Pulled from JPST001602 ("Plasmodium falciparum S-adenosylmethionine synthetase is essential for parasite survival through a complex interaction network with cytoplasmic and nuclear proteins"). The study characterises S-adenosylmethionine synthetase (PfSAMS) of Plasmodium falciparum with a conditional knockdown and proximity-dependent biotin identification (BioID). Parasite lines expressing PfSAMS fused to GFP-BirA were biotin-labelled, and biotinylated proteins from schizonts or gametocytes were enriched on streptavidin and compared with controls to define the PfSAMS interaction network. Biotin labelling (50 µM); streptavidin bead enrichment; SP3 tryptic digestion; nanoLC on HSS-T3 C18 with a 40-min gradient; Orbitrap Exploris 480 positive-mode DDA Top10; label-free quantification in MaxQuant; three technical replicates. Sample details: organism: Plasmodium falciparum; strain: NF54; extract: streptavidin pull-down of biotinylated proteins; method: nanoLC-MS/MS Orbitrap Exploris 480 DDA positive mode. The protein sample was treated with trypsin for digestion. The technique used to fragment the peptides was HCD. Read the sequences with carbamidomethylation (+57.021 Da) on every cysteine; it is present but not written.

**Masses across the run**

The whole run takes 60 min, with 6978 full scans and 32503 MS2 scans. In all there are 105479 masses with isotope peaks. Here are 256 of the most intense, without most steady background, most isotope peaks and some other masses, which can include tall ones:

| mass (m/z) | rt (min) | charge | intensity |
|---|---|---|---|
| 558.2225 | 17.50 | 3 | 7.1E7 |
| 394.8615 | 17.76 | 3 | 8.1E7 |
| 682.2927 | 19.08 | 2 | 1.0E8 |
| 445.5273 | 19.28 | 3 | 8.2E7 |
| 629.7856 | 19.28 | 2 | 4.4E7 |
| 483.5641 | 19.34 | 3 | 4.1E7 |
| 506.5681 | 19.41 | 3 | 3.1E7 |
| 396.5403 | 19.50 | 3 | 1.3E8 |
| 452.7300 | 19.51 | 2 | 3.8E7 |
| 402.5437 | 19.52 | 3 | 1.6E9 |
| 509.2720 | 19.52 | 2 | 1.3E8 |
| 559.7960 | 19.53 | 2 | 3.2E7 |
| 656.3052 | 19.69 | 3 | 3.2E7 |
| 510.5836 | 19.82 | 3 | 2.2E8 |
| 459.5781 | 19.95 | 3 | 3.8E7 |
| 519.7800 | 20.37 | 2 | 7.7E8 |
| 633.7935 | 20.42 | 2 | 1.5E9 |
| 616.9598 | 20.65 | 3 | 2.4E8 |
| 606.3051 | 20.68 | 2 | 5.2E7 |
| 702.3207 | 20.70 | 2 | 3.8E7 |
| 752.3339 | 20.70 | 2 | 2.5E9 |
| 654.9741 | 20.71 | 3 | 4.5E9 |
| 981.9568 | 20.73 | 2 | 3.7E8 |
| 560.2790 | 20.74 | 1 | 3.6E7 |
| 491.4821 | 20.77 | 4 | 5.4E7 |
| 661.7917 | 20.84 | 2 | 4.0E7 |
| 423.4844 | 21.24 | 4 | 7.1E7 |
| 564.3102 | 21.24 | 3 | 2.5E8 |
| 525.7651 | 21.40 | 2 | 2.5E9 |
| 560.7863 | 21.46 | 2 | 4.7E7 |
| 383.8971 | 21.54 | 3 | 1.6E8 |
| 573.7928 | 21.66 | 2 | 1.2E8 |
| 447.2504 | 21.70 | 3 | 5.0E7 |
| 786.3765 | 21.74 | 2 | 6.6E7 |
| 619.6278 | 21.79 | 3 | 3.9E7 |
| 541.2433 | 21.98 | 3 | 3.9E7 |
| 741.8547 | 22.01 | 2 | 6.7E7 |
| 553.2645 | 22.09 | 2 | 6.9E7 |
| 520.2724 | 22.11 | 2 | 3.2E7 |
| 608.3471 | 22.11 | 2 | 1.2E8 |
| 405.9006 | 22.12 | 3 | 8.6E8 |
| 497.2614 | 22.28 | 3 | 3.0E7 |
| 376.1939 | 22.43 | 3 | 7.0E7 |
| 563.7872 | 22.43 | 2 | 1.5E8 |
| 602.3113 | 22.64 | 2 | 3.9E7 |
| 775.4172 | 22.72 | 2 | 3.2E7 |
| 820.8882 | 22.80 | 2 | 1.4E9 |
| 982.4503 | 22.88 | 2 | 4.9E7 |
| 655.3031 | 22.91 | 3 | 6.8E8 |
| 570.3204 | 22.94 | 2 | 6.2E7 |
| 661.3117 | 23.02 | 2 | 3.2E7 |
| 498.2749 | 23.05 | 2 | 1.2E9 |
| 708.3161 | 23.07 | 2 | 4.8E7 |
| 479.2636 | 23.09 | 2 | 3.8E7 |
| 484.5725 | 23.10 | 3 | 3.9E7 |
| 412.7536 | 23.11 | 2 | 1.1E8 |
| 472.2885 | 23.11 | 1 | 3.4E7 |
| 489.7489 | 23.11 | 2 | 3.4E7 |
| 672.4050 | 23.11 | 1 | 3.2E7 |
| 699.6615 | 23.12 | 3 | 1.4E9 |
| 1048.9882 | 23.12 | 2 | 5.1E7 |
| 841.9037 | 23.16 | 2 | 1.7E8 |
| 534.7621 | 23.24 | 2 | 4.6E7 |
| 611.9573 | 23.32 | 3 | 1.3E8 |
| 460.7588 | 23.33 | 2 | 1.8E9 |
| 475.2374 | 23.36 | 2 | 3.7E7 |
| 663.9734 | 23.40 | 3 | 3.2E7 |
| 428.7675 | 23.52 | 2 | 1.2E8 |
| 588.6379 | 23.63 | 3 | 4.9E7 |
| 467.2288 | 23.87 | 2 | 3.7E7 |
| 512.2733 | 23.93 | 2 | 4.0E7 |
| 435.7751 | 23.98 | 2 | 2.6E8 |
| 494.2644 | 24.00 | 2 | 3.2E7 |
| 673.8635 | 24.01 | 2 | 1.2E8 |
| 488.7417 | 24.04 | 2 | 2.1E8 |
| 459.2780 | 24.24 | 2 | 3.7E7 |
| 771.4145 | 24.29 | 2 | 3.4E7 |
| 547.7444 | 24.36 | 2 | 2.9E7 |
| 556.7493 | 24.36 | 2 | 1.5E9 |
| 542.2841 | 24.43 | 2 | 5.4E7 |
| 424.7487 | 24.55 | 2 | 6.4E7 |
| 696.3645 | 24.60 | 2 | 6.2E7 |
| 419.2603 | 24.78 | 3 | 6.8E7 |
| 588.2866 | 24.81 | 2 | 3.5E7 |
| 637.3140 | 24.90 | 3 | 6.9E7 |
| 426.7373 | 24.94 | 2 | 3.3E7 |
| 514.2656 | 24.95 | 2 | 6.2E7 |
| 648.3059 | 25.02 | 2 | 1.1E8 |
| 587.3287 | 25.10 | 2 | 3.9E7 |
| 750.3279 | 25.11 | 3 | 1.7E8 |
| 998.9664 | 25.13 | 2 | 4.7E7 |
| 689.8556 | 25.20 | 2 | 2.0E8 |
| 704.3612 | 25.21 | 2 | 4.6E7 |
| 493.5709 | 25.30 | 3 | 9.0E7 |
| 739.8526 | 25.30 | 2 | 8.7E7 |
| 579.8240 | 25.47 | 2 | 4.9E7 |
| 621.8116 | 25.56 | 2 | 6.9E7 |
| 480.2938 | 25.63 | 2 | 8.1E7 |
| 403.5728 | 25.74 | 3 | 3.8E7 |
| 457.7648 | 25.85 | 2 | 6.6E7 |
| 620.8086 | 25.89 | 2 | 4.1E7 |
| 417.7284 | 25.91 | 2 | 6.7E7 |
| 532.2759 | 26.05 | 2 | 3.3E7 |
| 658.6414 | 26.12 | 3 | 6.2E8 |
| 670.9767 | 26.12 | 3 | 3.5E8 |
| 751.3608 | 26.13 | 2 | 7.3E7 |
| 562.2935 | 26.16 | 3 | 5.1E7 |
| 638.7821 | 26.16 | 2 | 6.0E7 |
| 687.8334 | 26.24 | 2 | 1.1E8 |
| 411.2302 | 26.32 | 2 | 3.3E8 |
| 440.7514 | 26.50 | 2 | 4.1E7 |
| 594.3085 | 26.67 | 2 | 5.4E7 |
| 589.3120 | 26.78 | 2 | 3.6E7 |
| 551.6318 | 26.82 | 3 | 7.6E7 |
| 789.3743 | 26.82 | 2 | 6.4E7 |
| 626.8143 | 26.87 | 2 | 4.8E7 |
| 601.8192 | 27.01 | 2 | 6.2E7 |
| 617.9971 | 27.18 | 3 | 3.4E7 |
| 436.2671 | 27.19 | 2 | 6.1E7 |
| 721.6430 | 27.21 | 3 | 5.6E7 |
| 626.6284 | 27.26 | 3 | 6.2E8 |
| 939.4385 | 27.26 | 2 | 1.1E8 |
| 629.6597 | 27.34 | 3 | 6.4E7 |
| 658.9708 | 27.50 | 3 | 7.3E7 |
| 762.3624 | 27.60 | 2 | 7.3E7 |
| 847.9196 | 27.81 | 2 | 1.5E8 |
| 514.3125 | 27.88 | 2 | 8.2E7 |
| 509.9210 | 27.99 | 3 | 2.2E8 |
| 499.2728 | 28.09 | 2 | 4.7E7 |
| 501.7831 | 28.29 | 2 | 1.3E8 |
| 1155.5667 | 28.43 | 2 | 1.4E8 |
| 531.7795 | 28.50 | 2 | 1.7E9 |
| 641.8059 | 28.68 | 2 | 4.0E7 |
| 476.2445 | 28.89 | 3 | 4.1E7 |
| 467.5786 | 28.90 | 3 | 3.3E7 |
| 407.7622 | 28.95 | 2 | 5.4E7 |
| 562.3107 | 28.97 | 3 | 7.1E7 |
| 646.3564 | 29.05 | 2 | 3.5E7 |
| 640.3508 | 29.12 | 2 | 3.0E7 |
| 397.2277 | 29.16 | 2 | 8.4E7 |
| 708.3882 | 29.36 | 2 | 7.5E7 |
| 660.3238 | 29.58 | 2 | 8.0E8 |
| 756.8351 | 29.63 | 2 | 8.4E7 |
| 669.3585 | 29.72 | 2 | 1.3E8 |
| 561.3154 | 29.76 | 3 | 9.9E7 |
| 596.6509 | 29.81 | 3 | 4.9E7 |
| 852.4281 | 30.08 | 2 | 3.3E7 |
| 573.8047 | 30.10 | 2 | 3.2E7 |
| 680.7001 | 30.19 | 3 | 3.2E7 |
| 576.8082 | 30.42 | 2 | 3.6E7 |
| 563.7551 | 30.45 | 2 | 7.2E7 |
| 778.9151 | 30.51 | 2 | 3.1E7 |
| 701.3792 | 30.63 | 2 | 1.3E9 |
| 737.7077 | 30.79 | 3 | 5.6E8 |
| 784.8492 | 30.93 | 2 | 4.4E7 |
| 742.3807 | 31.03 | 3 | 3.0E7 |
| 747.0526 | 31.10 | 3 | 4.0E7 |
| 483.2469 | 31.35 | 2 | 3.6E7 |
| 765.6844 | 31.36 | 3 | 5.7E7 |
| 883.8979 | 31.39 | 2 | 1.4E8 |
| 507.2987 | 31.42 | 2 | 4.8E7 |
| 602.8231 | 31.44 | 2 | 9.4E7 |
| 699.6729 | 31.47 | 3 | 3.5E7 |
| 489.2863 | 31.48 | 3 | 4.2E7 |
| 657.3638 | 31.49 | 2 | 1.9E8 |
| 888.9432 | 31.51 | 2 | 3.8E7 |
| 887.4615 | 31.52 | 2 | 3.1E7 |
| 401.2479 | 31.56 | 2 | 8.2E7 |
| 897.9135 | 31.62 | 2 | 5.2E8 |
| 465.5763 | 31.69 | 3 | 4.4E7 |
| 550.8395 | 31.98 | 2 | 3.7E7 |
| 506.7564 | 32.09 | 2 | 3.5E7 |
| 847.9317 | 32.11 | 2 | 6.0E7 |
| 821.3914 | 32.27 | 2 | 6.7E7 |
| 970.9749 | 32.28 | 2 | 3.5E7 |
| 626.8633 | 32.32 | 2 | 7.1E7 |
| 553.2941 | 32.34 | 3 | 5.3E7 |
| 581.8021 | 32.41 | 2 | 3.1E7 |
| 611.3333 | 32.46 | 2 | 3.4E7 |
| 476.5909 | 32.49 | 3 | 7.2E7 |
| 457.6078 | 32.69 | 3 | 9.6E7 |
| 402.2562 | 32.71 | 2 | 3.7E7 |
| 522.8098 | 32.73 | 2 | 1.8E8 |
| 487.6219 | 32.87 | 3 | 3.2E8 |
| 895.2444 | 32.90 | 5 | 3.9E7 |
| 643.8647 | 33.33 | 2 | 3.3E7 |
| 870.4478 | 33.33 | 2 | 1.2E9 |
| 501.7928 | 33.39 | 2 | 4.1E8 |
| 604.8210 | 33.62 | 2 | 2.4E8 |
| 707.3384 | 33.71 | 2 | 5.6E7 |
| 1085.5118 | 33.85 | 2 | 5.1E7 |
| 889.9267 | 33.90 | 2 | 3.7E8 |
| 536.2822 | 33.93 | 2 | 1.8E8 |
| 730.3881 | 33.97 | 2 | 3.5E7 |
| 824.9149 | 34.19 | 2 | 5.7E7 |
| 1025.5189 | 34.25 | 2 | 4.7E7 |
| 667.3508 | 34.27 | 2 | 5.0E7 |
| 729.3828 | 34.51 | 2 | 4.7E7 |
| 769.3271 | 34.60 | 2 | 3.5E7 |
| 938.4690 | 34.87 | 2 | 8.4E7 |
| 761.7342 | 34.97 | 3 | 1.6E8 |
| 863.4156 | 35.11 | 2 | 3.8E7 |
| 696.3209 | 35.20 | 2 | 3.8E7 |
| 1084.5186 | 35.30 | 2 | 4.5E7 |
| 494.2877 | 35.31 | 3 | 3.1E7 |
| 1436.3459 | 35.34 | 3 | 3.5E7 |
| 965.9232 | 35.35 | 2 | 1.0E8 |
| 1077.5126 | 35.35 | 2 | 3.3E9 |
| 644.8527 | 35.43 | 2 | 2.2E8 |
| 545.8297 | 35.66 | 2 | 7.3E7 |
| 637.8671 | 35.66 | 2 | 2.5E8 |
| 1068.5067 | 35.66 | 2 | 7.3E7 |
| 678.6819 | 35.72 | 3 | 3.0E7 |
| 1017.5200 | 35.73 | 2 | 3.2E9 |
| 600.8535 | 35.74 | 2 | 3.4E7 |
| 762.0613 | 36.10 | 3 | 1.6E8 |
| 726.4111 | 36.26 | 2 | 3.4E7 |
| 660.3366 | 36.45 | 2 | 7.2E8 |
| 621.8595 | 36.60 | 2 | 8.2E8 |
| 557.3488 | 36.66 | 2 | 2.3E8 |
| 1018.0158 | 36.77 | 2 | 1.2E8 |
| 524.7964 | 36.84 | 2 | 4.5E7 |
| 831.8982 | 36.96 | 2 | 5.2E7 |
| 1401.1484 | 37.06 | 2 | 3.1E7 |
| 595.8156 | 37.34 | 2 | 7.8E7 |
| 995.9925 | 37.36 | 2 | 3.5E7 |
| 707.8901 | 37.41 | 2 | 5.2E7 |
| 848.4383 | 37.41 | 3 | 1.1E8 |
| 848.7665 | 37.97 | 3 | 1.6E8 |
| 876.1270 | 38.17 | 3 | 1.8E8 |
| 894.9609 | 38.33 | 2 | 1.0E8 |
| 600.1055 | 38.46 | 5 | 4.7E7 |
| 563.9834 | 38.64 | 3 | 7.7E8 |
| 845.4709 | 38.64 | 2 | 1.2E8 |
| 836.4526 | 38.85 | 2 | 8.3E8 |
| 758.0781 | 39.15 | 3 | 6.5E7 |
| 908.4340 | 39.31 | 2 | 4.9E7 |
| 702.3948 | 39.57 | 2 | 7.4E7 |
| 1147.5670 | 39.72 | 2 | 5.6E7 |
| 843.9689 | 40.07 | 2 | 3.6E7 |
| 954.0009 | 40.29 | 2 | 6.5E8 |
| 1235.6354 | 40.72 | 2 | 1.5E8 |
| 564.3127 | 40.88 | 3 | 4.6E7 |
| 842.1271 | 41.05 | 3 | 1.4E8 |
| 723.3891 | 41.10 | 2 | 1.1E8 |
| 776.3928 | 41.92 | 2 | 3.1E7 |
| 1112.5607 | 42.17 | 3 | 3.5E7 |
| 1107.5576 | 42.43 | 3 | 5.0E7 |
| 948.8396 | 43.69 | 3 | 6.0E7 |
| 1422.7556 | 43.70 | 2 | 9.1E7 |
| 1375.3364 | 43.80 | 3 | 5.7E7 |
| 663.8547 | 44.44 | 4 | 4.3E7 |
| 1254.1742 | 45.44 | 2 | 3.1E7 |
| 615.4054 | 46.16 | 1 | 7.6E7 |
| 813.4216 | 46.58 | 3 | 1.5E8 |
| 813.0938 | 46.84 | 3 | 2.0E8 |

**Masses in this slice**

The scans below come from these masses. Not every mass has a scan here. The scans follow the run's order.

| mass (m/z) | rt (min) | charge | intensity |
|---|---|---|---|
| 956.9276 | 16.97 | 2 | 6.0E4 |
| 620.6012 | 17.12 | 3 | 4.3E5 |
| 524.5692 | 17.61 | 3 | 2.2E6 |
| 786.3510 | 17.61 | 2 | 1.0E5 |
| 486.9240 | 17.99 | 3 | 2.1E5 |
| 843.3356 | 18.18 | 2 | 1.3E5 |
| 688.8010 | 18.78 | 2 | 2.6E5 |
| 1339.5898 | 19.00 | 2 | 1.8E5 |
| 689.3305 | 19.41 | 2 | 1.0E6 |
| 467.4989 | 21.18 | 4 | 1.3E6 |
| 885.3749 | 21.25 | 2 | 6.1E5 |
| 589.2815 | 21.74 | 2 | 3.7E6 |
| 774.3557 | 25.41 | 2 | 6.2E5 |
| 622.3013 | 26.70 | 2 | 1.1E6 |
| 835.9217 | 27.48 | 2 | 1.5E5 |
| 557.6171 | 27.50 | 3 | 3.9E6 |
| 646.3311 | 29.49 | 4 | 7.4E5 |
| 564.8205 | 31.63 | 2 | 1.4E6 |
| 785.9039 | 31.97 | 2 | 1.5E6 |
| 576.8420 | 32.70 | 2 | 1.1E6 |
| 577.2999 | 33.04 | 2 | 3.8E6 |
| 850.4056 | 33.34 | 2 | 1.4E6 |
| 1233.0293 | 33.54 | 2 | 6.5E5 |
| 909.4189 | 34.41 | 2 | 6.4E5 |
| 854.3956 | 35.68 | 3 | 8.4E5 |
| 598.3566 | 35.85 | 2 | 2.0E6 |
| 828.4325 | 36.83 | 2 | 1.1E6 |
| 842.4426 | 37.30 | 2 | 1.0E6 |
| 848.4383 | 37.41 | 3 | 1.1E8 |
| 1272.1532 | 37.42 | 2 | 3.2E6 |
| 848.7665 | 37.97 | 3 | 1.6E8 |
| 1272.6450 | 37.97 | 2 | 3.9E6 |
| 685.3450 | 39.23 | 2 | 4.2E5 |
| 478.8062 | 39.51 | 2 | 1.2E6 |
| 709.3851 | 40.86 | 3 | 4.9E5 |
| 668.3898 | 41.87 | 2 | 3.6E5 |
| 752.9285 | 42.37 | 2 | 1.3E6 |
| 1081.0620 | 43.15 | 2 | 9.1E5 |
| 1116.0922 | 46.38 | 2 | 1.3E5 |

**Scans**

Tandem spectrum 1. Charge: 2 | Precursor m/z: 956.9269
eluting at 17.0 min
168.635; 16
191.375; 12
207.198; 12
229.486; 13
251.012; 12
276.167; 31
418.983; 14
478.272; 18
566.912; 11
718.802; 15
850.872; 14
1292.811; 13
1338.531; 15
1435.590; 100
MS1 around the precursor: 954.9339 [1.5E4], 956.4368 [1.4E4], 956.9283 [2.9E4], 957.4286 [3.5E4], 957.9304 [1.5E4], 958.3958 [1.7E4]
Putative peptide: KYSVPTQEDEEESDTR
How sure: tentative
Matched peaks:
- 276.167: y2
- 478.272: b4
- 1338.531: y11
- 1435.590: y12

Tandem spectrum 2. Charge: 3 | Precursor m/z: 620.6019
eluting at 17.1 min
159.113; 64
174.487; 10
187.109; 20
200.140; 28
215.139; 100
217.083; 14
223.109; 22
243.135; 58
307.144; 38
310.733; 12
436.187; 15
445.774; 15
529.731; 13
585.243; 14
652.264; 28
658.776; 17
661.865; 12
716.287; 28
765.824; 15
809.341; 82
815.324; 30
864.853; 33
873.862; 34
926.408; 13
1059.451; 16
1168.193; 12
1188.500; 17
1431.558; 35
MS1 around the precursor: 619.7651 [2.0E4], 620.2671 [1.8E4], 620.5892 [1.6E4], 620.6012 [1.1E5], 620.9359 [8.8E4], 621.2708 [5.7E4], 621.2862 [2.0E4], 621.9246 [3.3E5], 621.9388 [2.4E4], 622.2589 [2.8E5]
Putative peptide: IESVDEEDKYSEECK
How sure: firm
Matched peaks:
- 159.113: internal-SV-CO
- 187.109: internal-SV
- 215.139: a2
- 217.083: internal-ES
- 243.135: b2
- 307.144: y2
- 436.187: y3
- 529.731: y8 2+
- 585.243: y9-H2O 2+
- 652.264: y5
- 658.776: y10 2+
- 716.287: y11 2+
- 765.824: y12 2+
- 809.341: y13 2+
- 815.324: y6
- 864.853: y14-H2O 2+
- 873.862: y14 2+
- 926.408: y7-NH3
- 1431.558: y11

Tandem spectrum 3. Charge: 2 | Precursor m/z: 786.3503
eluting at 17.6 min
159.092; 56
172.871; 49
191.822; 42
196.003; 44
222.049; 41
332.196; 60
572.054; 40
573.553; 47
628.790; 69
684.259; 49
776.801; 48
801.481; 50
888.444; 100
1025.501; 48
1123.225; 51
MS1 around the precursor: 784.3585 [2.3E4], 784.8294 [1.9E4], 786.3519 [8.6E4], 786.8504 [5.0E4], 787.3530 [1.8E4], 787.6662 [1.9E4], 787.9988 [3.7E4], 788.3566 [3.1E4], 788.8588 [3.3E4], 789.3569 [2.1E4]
Putative peptide: WECAHADIEQGQK
How sure: good
Matched peaks:
- 159.092: imm(W)
- 332.196: y3
- 628.790: y11 2+
- 684.259: b5
- 888.444: y8
- 1025.501: y9

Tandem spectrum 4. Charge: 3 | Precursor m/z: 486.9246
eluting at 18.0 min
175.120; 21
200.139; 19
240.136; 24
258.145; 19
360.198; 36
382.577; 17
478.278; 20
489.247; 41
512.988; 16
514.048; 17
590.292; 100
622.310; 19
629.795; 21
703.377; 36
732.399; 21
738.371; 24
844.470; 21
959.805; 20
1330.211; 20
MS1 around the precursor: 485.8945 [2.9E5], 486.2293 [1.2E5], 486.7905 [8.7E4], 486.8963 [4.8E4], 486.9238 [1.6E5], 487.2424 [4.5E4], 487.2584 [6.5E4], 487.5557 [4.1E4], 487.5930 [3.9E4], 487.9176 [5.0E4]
Putative peptide: QKEIEQITEANR
How sure: good
Matched peaks:
- 175.120: y1
- 240.136: b2-NH3
- 258.145: internal-KE
- 360.198: y3
- 489.247: y4
- 590.292: y5
- 703.377: y6

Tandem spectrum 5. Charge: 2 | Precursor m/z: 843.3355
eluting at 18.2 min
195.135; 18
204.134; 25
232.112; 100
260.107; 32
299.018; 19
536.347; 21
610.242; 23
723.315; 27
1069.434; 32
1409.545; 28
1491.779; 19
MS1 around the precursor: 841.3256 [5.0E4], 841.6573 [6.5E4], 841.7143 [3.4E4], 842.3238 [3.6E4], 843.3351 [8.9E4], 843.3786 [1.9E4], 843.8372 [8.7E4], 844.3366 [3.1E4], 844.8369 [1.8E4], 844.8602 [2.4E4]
Putative peptide: CVQNDGSSDICMDGK
How sure: good
Matched peaks:
- 204.134: y2
- 232.112: a2
- 260.107: b2
- 610.242: y5
- 723.315: y6
- 1069.434: y10
- 1409.545: y13-NH3

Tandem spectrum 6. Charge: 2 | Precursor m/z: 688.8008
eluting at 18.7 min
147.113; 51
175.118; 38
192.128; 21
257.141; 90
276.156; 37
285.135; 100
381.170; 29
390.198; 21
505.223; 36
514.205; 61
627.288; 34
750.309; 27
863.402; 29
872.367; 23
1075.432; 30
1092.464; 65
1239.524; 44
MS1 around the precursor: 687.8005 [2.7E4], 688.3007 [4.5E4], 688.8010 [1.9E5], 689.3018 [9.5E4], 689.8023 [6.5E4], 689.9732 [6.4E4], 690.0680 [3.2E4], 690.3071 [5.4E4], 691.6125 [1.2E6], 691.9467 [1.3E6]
Putative peptide: HFNDINMDNEK
How sure: firm
Matched peaks:
- 147.113: y1
- 257.141: a2
- 276.156: y2
- 285.135: b2
- 381.170: b3-H2O
- 390.198: y3
- 505.223: y4
- 514.205: b4
- 627.288: b5
- 750.309: y6
- 872.367: b7
- 1075.432: y9-NH3
- 1092.464: y9
- 1239.524: y10

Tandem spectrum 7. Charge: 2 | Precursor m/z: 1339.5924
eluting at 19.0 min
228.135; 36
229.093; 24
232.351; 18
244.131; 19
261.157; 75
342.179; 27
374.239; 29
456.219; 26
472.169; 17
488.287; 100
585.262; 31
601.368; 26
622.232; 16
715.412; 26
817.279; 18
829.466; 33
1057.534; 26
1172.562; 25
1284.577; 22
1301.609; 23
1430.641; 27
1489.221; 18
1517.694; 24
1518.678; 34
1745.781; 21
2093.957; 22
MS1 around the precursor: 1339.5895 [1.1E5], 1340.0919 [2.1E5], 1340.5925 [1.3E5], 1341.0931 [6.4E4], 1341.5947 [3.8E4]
Putative peptide: INNNEANYNNSEEDNNNNININK
How sure: firm
Matched peaks:
- 228.135: b2
- 229.093: internal-NN
- 244.131: y2-NH3
- 261.157: y2
- 342.179: b3
- 374.239: y3
- 456.219: b4
- 488.287: y4
- 585.262: b5
- 601.368: y5
- 715.412: y6
- 829.466: y7
- 1057.534: y9
- 1172.562: y10
- 1284.577: y11-NH3
- 1301.609: y11
- 1430.641: y12
- 1517.694: y13
- 1745.781: y15

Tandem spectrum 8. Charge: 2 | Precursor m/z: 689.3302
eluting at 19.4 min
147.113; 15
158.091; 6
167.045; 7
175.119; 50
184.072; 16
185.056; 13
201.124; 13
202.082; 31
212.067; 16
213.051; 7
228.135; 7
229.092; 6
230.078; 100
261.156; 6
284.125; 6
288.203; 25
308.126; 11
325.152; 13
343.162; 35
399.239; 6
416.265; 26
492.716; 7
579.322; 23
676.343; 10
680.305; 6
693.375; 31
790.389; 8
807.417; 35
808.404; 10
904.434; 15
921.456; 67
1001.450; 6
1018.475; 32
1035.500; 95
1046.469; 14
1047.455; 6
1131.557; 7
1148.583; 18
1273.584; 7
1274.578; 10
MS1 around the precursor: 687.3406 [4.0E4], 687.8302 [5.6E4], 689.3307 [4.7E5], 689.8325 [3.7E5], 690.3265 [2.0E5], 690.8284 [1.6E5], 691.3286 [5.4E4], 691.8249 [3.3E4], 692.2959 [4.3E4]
Putative peptide: NDLNNNNYQIR
How sure: firm
Matched peaks:
- 158.091: y1-NH3
- 175.119: y1
- 202.082: a2
- 212.067: b2-H2O
- 213.051: b2-NH3
- 228.135: internal-LN
- 229.092: internal-NN
- 230.078: b2
- 288.203: y2
- 325.152: b3-H2O
- 343.162: b3
- 399.239: y3-NH3
- 416.265: y3
- 579.322: y4
- 676.343: y5-NH3
- 693.375: y5
- 790.389: y6-NH3
- 807.417: y6
- 904.434: y7-NH3
- 921.456: y7
- 1018.475: y8-NH3
- 1035.500: y8
- 1131.557: y9-NH3
- 1148.583: y9

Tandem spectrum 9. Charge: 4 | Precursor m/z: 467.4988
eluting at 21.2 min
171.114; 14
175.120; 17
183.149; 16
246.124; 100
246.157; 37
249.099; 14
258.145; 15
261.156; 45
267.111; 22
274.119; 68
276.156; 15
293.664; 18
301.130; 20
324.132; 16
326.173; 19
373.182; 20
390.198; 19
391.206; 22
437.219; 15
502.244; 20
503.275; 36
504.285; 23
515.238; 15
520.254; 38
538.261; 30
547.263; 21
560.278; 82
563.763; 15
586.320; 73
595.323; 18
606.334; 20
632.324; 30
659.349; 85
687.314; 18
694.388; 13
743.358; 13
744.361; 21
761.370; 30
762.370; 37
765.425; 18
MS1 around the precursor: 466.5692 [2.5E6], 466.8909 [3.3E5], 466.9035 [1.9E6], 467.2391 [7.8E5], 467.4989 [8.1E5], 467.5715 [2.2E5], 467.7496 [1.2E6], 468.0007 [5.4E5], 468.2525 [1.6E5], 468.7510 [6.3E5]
Putative peptide: INQYHPSAELKPLDNK
How sure: tentative
Matched peaks:
- 261.156: y2
- 293.664: y5 2+
- 586.320: y5
- 606.334: y11 2+
- 632.324: b11-H2O 2+

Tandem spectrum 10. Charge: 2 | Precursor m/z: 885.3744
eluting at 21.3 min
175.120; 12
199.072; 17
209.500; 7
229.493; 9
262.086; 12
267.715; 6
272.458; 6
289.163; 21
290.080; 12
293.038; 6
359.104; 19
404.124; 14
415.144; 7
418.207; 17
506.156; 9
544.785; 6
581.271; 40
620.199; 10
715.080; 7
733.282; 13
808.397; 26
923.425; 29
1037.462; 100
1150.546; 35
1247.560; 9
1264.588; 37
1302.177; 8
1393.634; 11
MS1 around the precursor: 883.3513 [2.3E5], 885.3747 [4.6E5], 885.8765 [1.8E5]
Putative peptide: DTCENINDNIYENR
How sure: firm
Matched peaks:
- 175.120: y1
- 199.072: b2-H2O
- 262.086: internal-TC
- 289.163: y2
- 290.080: internal-CE
- 359.104: b3-H2O
- 404.124: internal-CEN
- 418.207: y3
- 506.156: b4
- 581.271: y4
- 620.199: b5
- 733.282: b6
- 808.397: y6
- 923.425: y7
- 1037.462: y8
- 1150.546: y9
- 1247.560: y10-NH3
- 1264.588: y10
- 1393.634: y11

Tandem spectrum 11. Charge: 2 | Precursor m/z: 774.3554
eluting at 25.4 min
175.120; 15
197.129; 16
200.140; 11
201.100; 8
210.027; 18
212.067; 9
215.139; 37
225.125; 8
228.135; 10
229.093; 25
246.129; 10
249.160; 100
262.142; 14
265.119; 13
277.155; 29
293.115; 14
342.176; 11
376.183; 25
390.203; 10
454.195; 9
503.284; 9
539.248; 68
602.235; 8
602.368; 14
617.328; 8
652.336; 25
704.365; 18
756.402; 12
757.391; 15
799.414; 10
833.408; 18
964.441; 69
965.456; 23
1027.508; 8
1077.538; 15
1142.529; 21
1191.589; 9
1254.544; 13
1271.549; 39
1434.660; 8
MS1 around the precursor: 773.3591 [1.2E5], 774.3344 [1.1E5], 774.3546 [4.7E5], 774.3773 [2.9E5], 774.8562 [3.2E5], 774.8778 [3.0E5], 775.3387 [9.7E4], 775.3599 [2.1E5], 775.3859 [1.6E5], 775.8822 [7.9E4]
Putative peptide: IYEDNNFIYNDK
How sure: firm
Matched peaks:
- 201.100: internal-NN-CO
- 229.093: internal-NN
- 249.160: a2
- 262.142: y2
- 265.119: internal-YE-CO
- 277.155: b2
- 293.115: internal-YE
- 376.183: y3
- 539.248: y4
- 652.336: y5
- 799.414: y6
- 1027.508: y8
- 1142.529: y9
- 1254.544: y10-NH3
- 1271.549: y10

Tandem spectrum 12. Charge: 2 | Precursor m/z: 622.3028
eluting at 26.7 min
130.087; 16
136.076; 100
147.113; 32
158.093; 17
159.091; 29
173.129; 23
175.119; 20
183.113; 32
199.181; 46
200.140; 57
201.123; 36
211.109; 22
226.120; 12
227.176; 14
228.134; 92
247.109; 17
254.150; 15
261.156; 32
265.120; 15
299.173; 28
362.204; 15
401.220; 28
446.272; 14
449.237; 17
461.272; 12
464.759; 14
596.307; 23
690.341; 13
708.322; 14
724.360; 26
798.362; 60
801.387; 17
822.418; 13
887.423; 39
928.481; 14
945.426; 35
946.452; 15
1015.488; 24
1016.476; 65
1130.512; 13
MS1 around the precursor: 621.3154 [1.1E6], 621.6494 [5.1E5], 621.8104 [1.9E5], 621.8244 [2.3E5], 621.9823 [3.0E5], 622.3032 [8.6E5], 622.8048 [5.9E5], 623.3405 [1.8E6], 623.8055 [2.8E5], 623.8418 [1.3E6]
Putative peptide: LNAFSDFSTNK
How sure: firm
Matched peaks:
- 130.087: y1-NH3
- 147.113: y1
- 200.140: a2
- 211.109: b2-NH3
- 228.134: b2
- 261.156: y2
- 299.173: b3
- 362.204: y3
- 449.237: y4
- 596.307: y5
- 798.362: y7
- 945.426: y8
- 1016.476: y9
- 1130.512: y10

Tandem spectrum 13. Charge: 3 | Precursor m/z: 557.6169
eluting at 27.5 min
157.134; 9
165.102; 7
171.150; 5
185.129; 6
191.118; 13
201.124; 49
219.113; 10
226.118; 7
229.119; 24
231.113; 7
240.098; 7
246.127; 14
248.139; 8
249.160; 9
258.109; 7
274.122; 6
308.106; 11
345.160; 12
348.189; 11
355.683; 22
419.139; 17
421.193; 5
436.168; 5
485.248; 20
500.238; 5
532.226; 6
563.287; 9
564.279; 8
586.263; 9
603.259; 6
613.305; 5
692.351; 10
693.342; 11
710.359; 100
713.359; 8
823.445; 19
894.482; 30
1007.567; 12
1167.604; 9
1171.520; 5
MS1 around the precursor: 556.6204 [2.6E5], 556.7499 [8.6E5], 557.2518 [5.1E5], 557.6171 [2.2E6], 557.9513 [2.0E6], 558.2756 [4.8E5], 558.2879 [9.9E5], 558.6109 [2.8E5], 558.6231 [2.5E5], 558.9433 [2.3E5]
Putative peptide: VEQFCIALPQHSNK
How sure: firm
Matched peaks:
- 157.134: internal-IA-CO
- 185.129: internal-IA
- 201.124: a2
- 226.118: internal-PQ
- 229.119: b2
- 240.098: internal-EQ-H2O
- 246.127: internal-CI-CO
- 258.109: internal-EQ
- 274.122: internal-CI
- 308.106: internal-FC
- 345.160: internal-CIA
- 348.189: y3
- 355.683: y6 2+
- 421.193: internal-FCI
- 436.168: internal-QFC
- 485.248: y4
- 613.305: y5
- 692.351: y6-H2O
- 710.359: y6
- 713.359: y12-NH3 2+
- 823.445: y7
- 894.482: y8
- 1007.567: y9
- 1167.604: y10

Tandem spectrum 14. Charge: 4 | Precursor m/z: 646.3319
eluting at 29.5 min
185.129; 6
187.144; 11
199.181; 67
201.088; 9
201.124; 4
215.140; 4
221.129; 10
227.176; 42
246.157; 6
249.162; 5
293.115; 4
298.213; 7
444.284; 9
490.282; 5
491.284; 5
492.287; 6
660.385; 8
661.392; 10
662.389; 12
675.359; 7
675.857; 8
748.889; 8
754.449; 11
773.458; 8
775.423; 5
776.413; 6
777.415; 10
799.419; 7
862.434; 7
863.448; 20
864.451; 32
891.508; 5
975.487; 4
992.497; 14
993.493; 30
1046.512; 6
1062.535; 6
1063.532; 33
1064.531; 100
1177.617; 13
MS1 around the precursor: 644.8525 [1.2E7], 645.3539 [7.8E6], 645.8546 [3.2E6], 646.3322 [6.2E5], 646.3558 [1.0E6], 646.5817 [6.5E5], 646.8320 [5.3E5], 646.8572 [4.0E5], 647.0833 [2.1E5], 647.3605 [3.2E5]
Putative peptide: GNSIKPECVTFTEVEHPNVPSLK
How sure: good
Matched peaks:
- 444.284: y4
- 675.359: y12 2+
- 675.857: y12 2+ iso1
- 748.889: y13 2+
- 754.449: y7
- 799.419: y14 2+
- 891.508: y8
- 993.493: y17 2+
Looks chimeric with: ILAESDGIMIAR/2 at m/z 644.85, with b2 227.176, y2 246.157, b3 298.213, y4 490.282, y6 660.385, y10 1062.535

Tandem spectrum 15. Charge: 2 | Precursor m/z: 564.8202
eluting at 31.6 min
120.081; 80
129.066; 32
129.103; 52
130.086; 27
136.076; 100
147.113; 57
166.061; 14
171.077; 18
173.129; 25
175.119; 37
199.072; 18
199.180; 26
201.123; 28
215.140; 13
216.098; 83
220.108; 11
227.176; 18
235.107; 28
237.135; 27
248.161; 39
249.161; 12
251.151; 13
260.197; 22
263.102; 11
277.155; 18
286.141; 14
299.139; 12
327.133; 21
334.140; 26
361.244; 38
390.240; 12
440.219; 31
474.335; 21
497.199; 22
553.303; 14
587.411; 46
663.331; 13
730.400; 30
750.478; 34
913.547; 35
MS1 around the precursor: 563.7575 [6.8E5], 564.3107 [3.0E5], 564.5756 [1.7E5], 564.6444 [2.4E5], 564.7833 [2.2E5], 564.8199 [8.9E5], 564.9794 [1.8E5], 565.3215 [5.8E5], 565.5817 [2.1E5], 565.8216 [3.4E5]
Putative peptide: TNYYLILTK
How sure: firm
Matched peaks:
- 129.103: y1-H2O
- 130.086: y1-NH3
- 136.076: imm(Y)
- 147.113: y1
- 199.072: b2-NH3
- 199.180: internal-LI-CO
- 215.140: internal-LT
- 216.098: b2
- 227.176: internal-LI
- 248.161: y2
- 249.161: internal-YL-CO
- 277.155: internal-YL
- 299.139: internal-YY-CO
- 327.133: internal-YY
- 361.244: y3
- 390.240: internal-YLI
- 440.219: internal-YYL
- 474.335: y4
- 553.303: internal-YYLI
- 587.411: y5
- 750.478: y6
- 913.547: y7

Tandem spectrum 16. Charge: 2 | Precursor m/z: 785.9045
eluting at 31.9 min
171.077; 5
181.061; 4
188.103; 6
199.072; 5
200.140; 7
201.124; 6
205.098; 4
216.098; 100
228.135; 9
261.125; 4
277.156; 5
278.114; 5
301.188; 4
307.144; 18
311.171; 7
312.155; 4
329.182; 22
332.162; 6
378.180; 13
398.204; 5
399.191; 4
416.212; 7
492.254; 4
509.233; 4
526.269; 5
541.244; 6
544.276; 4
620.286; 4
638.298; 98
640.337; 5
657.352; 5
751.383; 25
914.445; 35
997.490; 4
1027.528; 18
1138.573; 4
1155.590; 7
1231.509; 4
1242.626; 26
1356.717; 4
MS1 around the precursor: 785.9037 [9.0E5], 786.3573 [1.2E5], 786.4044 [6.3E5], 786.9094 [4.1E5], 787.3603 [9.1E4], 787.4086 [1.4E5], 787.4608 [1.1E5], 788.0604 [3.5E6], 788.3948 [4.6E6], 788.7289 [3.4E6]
Putative peptide: TNISQIYLPYACK
How sure: firm
Matched peaks:
- 188.103: a2
- 199.072: b2-NH3
- 200.140: internal-NI-CO
- 201.124: internal-IS
- 216.098: b2
- 228.135: internal-NI
- 261.125: internal-PY
- 277.156: internal-IY
- 301.188: a3
- 307.144: y2
- 311.171: b3-H2O
- 312.155: b3-NH3
- 329.182: b3
- 332.162: internal-PYA
- 378.180: y3
- 398.204: b4-H2O
- 399.191: b4-NH3
- 416.212: b4
- 526.269: b5-H2O
- 541.244: y4
- 544.276: b5
- 638.298: y5
- 640.337: b6-NH3
- 657.352: b6
- 751.383: y6
- 914.445: y7
- 1027.528: y8
- 1138.573: y9-NH3
- 1155.590: y9
- 1242.626: y10

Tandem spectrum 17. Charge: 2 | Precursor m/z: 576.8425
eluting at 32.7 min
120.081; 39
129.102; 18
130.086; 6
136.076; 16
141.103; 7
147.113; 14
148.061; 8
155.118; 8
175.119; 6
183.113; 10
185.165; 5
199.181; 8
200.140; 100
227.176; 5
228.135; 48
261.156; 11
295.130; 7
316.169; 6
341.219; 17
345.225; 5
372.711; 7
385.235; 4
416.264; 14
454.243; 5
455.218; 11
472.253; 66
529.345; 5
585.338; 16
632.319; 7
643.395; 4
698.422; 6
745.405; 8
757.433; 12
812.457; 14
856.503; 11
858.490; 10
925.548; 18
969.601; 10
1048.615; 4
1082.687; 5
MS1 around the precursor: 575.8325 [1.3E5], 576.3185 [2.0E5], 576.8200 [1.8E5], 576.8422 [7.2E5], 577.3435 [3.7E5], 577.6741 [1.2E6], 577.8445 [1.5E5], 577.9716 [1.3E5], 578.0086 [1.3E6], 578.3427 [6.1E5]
Putative peptide: NILNILPNNK
How sure: firm
Matched peaks:
- 129.102: y1-H2O
- 130.086: y1-NH3
- 147.113: y1
- 199.181: internal-IL-CO
- 200.140: a2
- 227.176: internal-IL
- 228.135: b2
- 261.156: y2
- 341.219: b3
- 454.243: y4-H2O
- 472.253: y4
- 585.338: y5
- 698.422: y6
- 812.457: y7
- 925.548: y8
Looks chimeric with: QGVVQHLLVNNLAIGR/3 at m/z 577.67, with y1 175.119, y3 345.225, y4 416.264, y5 529.345, y7 757.433, y8 856.503

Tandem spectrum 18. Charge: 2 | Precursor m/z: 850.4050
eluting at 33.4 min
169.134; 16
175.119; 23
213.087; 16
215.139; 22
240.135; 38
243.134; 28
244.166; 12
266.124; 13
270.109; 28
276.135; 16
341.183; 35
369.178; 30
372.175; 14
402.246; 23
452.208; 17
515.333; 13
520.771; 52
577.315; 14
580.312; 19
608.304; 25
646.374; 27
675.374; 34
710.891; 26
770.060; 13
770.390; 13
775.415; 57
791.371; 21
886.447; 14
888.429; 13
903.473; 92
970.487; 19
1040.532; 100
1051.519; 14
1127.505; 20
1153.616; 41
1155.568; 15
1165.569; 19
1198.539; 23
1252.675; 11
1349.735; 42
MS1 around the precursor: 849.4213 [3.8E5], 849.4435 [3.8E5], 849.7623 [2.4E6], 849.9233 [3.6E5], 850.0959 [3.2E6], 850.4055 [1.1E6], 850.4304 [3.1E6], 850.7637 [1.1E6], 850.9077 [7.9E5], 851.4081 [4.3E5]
Putative peptide: LEEYNFLNSMTNPK
How sure: good
Matched peaks:
- 215.139: a2
- 243.134: b2
- 244.166: y2
- 341.183: y3-NH3
- 372.175: b3
- 791.371: y7
- 886.447: y8-H2O
- 1051.519: y9
- 1165.569: y10

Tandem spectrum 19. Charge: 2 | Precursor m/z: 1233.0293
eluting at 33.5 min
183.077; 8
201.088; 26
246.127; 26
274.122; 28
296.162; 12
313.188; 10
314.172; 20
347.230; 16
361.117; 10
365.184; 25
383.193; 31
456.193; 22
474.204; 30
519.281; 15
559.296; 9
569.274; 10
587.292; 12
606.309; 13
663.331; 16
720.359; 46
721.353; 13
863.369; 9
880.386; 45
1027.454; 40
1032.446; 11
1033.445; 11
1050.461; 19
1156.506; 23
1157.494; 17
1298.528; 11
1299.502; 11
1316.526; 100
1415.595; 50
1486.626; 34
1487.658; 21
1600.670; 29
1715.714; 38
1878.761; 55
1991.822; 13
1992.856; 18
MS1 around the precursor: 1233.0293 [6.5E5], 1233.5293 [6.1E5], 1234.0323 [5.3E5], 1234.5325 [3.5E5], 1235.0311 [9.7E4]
Putative peptide: EALCIYDNAVCEFCGGSGDSLK
How sure: firm
Matched peaks:
- 183.077: b2-H2O
- 201.088: b2
- 246.127: internal-LC-CO
- 274.122: internal-LC
- 296.162: b3-H2O
- 314.172: b3
- 347.230: y3
- 456.193: b4-H2O
- 474.204: b4
- 519.281: y5
- 559.296: a5
- 569.274: b5-H2O
- 587.292: b5
- 606.309: y6
- 663.331: y7
- 720.359: y8
- 863.369: y9-NH3
- 880.386: y9
- 1027.454: y10
- 1032.446: b9-H2O
- 1033.445: b9-NH3
- 1050.461: b9
- 1156.506: y11
- 1298.528: y12-H2O
- 1299.502: y12-NH3
- 1316.526: y12
- 1415.595: y13
- 1486.626: y14
- 1600.670: y15
- 1715.714: y16
- 1878.761: y17
- 1991.822: y18

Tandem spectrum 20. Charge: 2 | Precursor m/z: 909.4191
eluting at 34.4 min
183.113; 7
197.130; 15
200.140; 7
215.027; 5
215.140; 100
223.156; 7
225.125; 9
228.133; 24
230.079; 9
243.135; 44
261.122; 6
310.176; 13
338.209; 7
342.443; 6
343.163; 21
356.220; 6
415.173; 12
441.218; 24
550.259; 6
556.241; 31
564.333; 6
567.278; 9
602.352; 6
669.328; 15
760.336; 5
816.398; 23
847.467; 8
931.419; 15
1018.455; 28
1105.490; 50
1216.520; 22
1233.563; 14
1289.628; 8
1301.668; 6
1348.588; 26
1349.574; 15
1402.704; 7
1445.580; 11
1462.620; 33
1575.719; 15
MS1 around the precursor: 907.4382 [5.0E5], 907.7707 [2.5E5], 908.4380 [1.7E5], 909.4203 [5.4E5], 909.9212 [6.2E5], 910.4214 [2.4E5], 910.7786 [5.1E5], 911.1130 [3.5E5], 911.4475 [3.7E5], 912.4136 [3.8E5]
Putative peptide: EILNDQSSDFLDMYK
How sure: firm
Matched peaks:
- 200.140: internal-LN-CO
- 215.140: a2
- 225.125: b2-H2O
- 228.133: internal-LN
- 230.079: internal-ND
- 243.135: b2
- 310.176: y2
- 338.209: b3-H2O
- 343.163: internal-LND
- 356.220: b3
- 441.218: y3
- 556.241: y4
- 567.278: b5-H2O
- 669.328: y5
- 816.398: y6
- 931.419: y7
- 1018.455: y8
- 1105.490: y9
- 1216.520: y10-NH3
- 1233.563: y10
- 1348.588: y11
- 1445.580: y12-NH3
- 1462.620: y12
- 1575.719: y13

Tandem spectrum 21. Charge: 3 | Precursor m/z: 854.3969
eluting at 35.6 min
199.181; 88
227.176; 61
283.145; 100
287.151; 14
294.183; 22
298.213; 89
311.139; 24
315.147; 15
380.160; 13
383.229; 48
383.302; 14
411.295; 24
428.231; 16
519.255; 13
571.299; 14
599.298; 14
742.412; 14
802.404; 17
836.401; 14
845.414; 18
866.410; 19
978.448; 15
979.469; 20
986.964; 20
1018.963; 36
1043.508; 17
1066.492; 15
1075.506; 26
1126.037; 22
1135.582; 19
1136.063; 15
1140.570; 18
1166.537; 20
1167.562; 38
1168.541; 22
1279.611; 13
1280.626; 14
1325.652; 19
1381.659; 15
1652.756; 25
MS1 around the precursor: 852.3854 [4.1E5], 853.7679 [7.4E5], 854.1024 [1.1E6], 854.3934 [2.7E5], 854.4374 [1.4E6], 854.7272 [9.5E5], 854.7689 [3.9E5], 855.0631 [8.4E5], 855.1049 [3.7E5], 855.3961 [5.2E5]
Putative peptide: FYSVQFHPEGNN[+0.9840]GPEDTSFLFK
How sure: tentative
Other possibilities: FYSVQFHPEGN[+0.9840]NGPEDTSFLFK - speculative
Too few site-determining ions to place the modification firmly.
Matched peaks, taking the likeliest candidate:
- 283.145: a2
- 294.183: y2
- 311.139: b2
- 380.160: b3-H2O
- 742.412: y6
- 1066.492: y9-NH3
- 1126.037: y20 2+
- 1140.570: y10
- 1652.756: y15

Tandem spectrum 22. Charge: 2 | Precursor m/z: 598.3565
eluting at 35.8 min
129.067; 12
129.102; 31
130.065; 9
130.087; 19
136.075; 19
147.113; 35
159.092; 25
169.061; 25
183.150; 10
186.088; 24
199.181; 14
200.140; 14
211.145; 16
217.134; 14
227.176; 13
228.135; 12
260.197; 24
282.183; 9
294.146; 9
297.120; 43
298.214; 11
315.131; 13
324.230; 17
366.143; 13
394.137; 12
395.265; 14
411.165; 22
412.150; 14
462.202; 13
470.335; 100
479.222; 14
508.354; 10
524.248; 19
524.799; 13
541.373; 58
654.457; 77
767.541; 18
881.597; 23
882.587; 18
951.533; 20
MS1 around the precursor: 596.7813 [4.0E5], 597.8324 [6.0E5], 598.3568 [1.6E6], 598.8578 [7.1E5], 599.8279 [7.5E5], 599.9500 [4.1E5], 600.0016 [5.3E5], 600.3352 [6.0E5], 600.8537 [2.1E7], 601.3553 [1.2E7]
Putative peptide: EGQNILAPLLK
How sure: firm
Matched peaks:
- 129.102: y1-H2O
- 130.087: y1-NH3
- 147.113: y1
- 169.061: b2-H2O
- 183.150: internal-PL-CO
- 186.088: internal-GQ
- 199.181: internal-IL-CO
- 200.140: internal-NI-CO
- 211.145: internal-PL
- 227.176: internal-IL
- 228.135: internal-NI
- 260.197: y2
- 282.183: internal-LAP
- 297.120: b3-H2O
- 298.214: internal-ILA
- 315.131: b3
- 324.230: internal-PLL
- 395.265: internal-ILAP
- 411.165: b4-H2O
- 412.150: b4-NH3
- 470.335: y4
- 524.248: b5-H2O
- 541.373: y5
- 654.457: y6
- 767.541: y7

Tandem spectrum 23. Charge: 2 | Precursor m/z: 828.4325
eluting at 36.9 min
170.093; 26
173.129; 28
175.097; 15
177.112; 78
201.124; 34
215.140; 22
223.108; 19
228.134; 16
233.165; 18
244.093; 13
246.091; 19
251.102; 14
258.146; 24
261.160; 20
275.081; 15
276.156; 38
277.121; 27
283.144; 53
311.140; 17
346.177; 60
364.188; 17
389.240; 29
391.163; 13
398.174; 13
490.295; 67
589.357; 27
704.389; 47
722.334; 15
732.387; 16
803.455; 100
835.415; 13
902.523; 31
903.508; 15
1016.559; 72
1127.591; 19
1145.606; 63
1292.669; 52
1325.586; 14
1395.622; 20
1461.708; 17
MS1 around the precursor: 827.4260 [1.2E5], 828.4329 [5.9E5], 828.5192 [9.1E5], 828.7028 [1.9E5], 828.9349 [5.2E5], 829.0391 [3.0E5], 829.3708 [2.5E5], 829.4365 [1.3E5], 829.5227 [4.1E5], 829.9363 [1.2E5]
Putative peptide: LSYFENVVDVTIEK
How sure: firm
Matched peaks:
- 173.129: a2
- 201.124: b2
- 215.140: internal-TI
- 223.108: internal-SY-CO
- 244.093: internal-EN
- 251.102: internal-SY
- 258.146: y2-H2O
- 276.156: y2
- 277.121: internal-FE
- 283.144: internal-YF-CO
- 311.140: internal-YF
- 346.177: b3-H2O
- 364.188: b3
- 389.240: y3
- 391.163: internal-FEN
- 398.174: internal-SYF
- 589.357: y5
- 704.389: y6
- 803.455: y7
- 902.523: y8
- 1016.559: y9
- 1127.591: y10-H2O
- 1145.606: y10
- 1292.669: y11

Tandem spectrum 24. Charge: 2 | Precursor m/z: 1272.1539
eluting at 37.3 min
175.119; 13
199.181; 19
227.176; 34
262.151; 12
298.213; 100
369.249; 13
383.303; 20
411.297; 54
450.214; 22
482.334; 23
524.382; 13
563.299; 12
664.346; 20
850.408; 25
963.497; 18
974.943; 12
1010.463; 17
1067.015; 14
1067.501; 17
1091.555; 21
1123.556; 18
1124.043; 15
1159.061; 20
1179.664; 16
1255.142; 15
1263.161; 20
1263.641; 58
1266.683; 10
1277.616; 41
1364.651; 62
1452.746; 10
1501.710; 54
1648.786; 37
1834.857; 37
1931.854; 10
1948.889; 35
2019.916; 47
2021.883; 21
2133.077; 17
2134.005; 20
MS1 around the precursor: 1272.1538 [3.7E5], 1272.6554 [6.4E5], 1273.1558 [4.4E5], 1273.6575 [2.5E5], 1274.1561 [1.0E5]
Putative peptide: LIALLANGEFHSGEQLGETLGMSR
How sure: firm
Matched peaks:
- 175.119: y1
- 199.181: a2
- 227.176: b2
- 262.151: y2
- 298.213: b3
- 369.249: internal-ALLA
- 383.303: a4
- 411.297: b4
- 450.214: y4
- 524.382: b5
- 563.299: y5
- 664.346: y6
- 850.408: y8
- 963.497: y9
- 974.943: y18 2+
- 1010.463: y19 2+
- 1067.015: y20 2+
- 1091.555: y10
- 1123.556: y21 2+
- 1159.061: y22 2+
- 1179.664: b11
- 1263.161: p-H2O 2+
- 1263.641: p-NH3 2+
- 1266.683: b12
- 1277.616: y12
- 1364.651: y13
- 1452.746: b14
- 1501.710: y14
- 1648.786: y15
- 1834.857: y17
- 1931.854: y18-NH3
- 1948.889: y18
- 2019.916: y19

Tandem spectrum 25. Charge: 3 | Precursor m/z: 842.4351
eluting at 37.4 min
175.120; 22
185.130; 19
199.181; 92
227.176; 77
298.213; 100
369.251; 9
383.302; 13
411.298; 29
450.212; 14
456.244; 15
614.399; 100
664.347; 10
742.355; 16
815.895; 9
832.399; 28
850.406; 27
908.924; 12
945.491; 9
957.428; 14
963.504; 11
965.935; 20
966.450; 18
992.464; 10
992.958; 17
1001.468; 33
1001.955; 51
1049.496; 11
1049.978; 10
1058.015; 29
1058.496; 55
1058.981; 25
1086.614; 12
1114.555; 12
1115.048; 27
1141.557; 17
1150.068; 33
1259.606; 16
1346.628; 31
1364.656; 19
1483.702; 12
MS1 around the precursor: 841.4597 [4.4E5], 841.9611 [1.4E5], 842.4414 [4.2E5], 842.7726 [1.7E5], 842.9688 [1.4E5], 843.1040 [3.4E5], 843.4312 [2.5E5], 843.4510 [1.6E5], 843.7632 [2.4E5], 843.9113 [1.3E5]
Putative peptide: unassigned

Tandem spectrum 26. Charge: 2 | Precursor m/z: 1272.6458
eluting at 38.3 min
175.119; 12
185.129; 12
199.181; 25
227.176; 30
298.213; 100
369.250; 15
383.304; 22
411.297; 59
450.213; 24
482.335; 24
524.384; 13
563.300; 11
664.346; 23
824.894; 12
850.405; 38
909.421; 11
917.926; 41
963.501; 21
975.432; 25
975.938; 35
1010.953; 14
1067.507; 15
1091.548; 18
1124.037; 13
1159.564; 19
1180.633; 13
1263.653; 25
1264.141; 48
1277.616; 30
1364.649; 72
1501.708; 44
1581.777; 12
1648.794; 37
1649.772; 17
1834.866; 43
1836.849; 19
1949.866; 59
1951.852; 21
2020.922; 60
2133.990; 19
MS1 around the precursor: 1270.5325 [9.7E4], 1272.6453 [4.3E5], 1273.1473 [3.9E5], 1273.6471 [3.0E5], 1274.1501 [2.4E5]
Against scan 24, the neutral mass is about 0.98 Da heavier. Recurring here: scan 24's y8, y9, y10, y12, y13, y14, y15 and y17. Shifted by that mass, divided by the ion's charge: scan 24's b11 to 1180.633, y18 to 1949.866, y18 2+ to 975.432, y19 to 2020.922, y19 2+ to 1010.953.
Putative peptide: LIALLAN[+0.9840]GEFHSGEQLGETLGMSR
How sure: firm
Matched peaks:
- 175.119: y1
- 185.129: internal-IA
- 199.181: a2
- 227.176: b2
- 298.213: b3
- 369.250: internal-ALLA
- 383.304: a4
- 411.297: b4
- 450.213: y4
- 524.384: b5
- 563.300: y5
- 664.346: y6
- 824.894: y15 2+
- 850.405: y8
- 909.421: y17-NH3 2+
- 917.926: y17 2+
- 963.501: y9
- 975.432: y18 2+
- 975.938: y18 2+ iso1
- 1010.953: y19 2+
- 1067.507: y20 2+
- 1091.548: y10
- 1124.037: y21 2+
- 1159.564: y22 2+
- 1180.633: b11
- 1263.653: p-H2O 2+
- 1264.141: p-NH3 2+
- 1277.616: y12
- 1364.649: y13
- 1501.708: y14
- 1581.777: b15
- 1648.794: y15
- 1834.866: y17
- 1949.866: y18
- 2020.922: y19
- 2133.990: y20

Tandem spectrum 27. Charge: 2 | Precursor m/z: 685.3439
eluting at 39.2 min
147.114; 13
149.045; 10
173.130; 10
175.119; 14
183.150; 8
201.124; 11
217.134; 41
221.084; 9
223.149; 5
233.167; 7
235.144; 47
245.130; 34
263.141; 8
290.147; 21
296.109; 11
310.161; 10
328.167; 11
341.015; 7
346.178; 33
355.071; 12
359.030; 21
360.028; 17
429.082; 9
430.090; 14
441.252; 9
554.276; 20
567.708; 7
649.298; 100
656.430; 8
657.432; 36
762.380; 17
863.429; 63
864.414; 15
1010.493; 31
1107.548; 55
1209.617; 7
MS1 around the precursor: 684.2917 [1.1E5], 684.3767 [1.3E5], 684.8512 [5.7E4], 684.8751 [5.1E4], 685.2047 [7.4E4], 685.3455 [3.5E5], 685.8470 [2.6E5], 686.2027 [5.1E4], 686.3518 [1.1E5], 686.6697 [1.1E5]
Putative peptide: YVPFTLPFDDR
How sure: firm
Matched peaks:
- 175.119: y1
- 235.144: a2
- 245.130: b2-H2O
- 263.141: b2
- 290.147: y2
- 328.167: internal-PFT-H2O
- 346.178: internal-PFT
- 554.276: y9 2+
- 649.298: y5
- 762.380: y6
- 863.429: y7
- 1010.493: y8
- 1107.548: y9

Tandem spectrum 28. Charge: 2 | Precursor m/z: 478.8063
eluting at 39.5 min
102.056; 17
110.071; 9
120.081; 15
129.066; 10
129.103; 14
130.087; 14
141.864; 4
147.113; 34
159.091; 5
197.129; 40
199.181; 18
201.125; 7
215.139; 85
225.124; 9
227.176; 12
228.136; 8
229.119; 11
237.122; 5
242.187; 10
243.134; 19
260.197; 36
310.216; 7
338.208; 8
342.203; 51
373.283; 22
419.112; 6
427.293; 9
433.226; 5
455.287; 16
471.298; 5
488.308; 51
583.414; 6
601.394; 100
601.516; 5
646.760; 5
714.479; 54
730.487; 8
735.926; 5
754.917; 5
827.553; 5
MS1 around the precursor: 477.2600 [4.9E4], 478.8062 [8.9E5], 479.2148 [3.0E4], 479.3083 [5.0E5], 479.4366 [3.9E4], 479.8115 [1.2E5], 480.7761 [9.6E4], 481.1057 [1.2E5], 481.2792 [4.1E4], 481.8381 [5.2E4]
Putative peptide: ELILDILK
How sure: firm
Matched peaks:
- 102.056: a1
- 129.103: y1-H2O
- 130.087: y1-NH3
- 147.113: y1
- 199.181: internal-LI-CO
- 201.125: internal-LD-CO
- 215.139: a2
- 225.124: b2-H2O
- 227.176: internal-LI
- 229.119: internal-LD
- 242.187: y2-H2O
- 243.134: b2
- 260.197: y2
- 338.208: b3-H2O
- 342.203: internal-ILD
- 373.283: y3
- 455.287: internal-LILD
- 488.308: y4
- 601.394: y5
- 714.479: y6

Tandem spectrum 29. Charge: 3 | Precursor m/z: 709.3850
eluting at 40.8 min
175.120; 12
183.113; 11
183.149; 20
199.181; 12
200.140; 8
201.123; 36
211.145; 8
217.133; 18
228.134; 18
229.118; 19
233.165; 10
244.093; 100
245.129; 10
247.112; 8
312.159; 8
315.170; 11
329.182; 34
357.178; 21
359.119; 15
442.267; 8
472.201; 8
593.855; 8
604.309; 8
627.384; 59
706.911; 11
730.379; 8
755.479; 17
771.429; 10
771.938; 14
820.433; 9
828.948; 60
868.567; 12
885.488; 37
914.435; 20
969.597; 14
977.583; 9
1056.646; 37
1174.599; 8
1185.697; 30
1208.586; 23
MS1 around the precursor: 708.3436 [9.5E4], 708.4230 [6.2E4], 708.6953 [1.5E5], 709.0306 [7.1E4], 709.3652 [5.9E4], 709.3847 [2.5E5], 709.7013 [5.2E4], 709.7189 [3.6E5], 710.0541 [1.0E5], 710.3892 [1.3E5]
Putative peptide: AGDLLDENLESTLKPLLER
How sure: firm
Matched peaks:
- 175.120: y1
- 183.149: internal-PL-CO
- 200.140: internal-NL-CO
- 201.123: internal-DL-CO
- 211.145: internal-PL
- 228.134: internal-NL
- 229.118: internal-DL
- 244.093: b3
- 329.182: a4
- 357.178: b4
- 359.119: internal-DEN
- 472.201: internal-LDEN
- 627.384: y5
- 706.911: y12 2+
- 755.479: y6
- 771.429: y13 2+
- 820.433: y14-NH3 2+
- 828.948: y14 2+
- 868.567: y7
- 885.488: y15 2+
- 1056.646: y9
- 1185.697: y10

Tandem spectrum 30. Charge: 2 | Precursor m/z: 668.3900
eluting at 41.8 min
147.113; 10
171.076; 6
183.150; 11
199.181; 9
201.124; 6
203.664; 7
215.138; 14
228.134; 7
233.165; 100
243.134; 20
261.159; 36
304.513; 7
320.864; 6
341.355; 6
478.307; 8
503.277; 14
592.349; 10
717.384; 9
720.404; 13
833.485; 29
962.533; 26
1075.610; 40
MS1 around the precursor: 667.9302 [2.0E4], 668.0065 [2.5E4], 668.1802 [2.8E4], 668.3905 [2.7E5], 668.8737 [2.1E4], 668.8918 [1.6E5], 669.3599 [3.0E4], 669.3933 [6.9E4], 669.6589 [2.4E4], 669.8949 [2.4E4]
Putative peptide: FIIELQNFIAK
How sure: firm
Matched peaks:
- 147.113: y1
- 201.124: y2-NH3
- 215.138: internal-IE-CO
- 233.165: a2
- 243.134: internal-IE
- 261.159: b2
- 478.307: y4
- 503.277: b4
- 592.349: y5
- 720.404: y6
- 833.485: y7
- 962.533: y8
- 1075.610: y9

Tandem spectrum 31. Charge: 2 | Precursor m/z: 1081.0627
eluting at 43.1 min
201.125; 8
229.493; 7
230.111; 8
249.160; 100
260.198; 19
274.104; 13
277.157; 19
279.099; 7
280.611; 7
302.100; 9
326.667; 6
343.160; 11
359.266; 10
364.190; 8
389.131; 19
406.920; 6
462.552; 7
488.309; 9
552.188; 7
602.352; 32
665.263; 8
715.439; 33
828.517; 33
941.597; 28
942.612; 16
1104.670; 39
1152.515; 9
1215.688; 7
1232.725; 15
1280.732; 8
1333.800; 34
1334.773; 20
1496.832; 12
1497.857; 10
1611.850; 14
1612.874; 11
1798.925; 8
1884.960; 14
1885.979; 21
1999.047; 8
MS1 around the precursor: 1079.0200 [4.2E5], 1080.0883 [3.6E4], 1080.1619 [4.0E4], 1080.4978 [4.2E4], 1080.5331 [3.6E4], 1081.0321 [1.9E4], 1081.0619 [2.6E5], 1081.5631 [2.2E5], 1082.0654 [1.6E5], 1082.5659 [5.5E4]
Putative peptide: YISGEDYTQYLLLNEVLK
How sure: firm
Matched peaks:
- 201.125: internal-IS
- 249.160: a2
- 260.198: y2
- 274.104: internal-SGE
- 277.157: b2
- 279.099: internal-DY
- 302.100: internal-GED
- 343.160: internal-NEV
- 359.266: y3
- 364.190: b3
- 389.131: internal-SGED
- 488.309: y4
- 602.352: y5
- 715.439: y6
- 828.517: y7
- 941.597: y8
- 1104.670: y9
- 1215.688: y10-NH3
- 1232.725: y10
- 1496.832: y12
- 1611.850: y13
- 1884.960: y16
- 1885.979: y16 iso1

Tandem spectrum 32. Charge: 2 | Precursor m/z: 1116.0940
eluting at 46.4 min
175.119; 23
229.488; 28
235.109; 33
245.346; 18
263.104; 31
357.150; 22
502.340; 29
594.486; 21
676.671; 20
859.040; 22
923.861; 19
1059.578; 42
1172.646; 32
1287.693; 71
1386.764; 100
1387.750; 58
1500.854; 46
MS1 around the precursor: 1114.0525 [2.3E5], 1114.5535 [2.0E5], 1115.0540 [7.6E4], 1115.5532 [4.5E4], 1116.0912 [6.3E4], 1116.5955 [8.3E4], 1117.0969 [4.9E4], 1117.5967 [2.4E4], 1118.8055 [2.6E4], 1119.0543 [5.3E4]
Putative peptide: DFLNNQIVDLSNQIDLLTR
How sure: good
Matched peaks:
- 175.119: y1
- 235.109: a2
- 263.104: b2
- 357.150: internal-NNQ
- 502.340: y4
- 1059.578: y9
- 1287.693: y11
- 1386.764: y12

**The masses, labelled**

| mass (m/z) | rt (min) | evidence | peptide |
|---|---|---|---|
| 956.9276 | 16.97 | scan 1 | KYSVPTQEDEEESDTR (uncertain) |
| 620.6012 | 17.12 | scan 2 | IESVDEEDKYSEECK |
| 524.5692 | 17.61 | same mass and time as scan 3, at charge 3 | WECAHADIEQGQK |
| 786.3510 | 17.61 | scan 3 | WECAHADIEQGQK |
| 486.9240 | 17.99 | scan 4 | QKEIEQITEANR |
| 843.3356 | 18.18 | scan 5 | CVQNDGSSDICMDGK |
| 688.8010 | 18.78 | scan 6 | HFNDINMDNEK |
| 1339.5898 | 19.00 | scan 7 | INNNEANYNNSEEDNNNNININK |
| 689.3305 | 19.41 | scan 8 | NDLNNNNYQIR |
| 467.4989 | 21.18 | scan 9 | INQYHPSAELKPLDNK (uncertain) |
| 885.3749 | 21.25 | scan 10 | DTCENINDNIYENR |
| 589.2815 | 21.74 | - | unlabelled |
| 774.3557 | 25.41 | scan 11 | IYEDNNFIYNDK |
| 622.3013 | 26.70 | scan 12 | LNAFSDFSTNK |
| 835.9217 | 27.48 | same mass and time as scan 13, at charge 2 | VEQFCIALPQHSNK |
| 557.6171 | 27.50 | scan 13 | VEQFCIALPQHSNK |
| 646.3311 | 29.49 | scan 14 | GNSIKPECVTFTEVEHPNVPSLK |
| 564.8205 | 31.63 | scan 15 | TNYYLILTK |
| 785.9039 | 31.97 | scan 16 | TNISQIYLPYACK |
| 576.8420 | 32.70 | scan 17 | NILNILPNNK |
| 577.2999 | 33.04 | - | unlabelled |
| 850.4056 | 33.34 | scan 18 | LEEYNFLNSMTNPK |
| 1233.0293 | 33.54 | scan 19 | EALCIYDNAVCEFCGGSGDSLK |
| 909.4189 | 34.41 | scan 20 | EILNDQSSDFLDMYK |
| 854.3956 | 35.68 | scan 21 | FYSVQFHPEGNN[+0.9840]GPEDTSFLFK (uncertain) |
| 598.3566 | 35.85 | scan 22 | EGQNILAPLLK |
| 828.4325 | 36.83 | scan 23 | LSYFENVVDVTIEK |
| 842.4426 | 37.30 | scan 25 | unlabelled |
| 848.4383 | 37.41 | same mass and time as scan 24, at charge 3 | LIALLANGEFHSGEQLGETLGMSR |
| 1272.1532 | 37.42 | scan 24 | LIALLANGEFHSGEQLGETLGMSR |
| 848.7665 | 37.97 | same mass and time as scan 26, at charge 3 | LIALLAN[+0.9840]GEFHSGEQLGETLGMSR |
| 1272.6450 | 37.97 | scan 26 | LIALLAN[+0.9840]GEFHSGEQLGETLGMSR |
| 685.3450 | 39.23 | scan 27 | YVPFTLPFDDR |
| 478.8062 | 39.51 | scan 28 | ELILDILK |
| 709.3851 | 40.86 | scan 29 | AGDLLDENLESTLKPLLER |
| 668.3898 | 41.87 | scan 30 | FIIELQNFIAK |
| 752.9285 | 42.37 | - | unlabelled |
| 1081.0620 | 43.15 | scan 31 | YISGEDYTQYLLLNEVLK |
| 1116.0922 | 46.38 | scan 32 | DFLNNQIVDLSNQIDLLTR |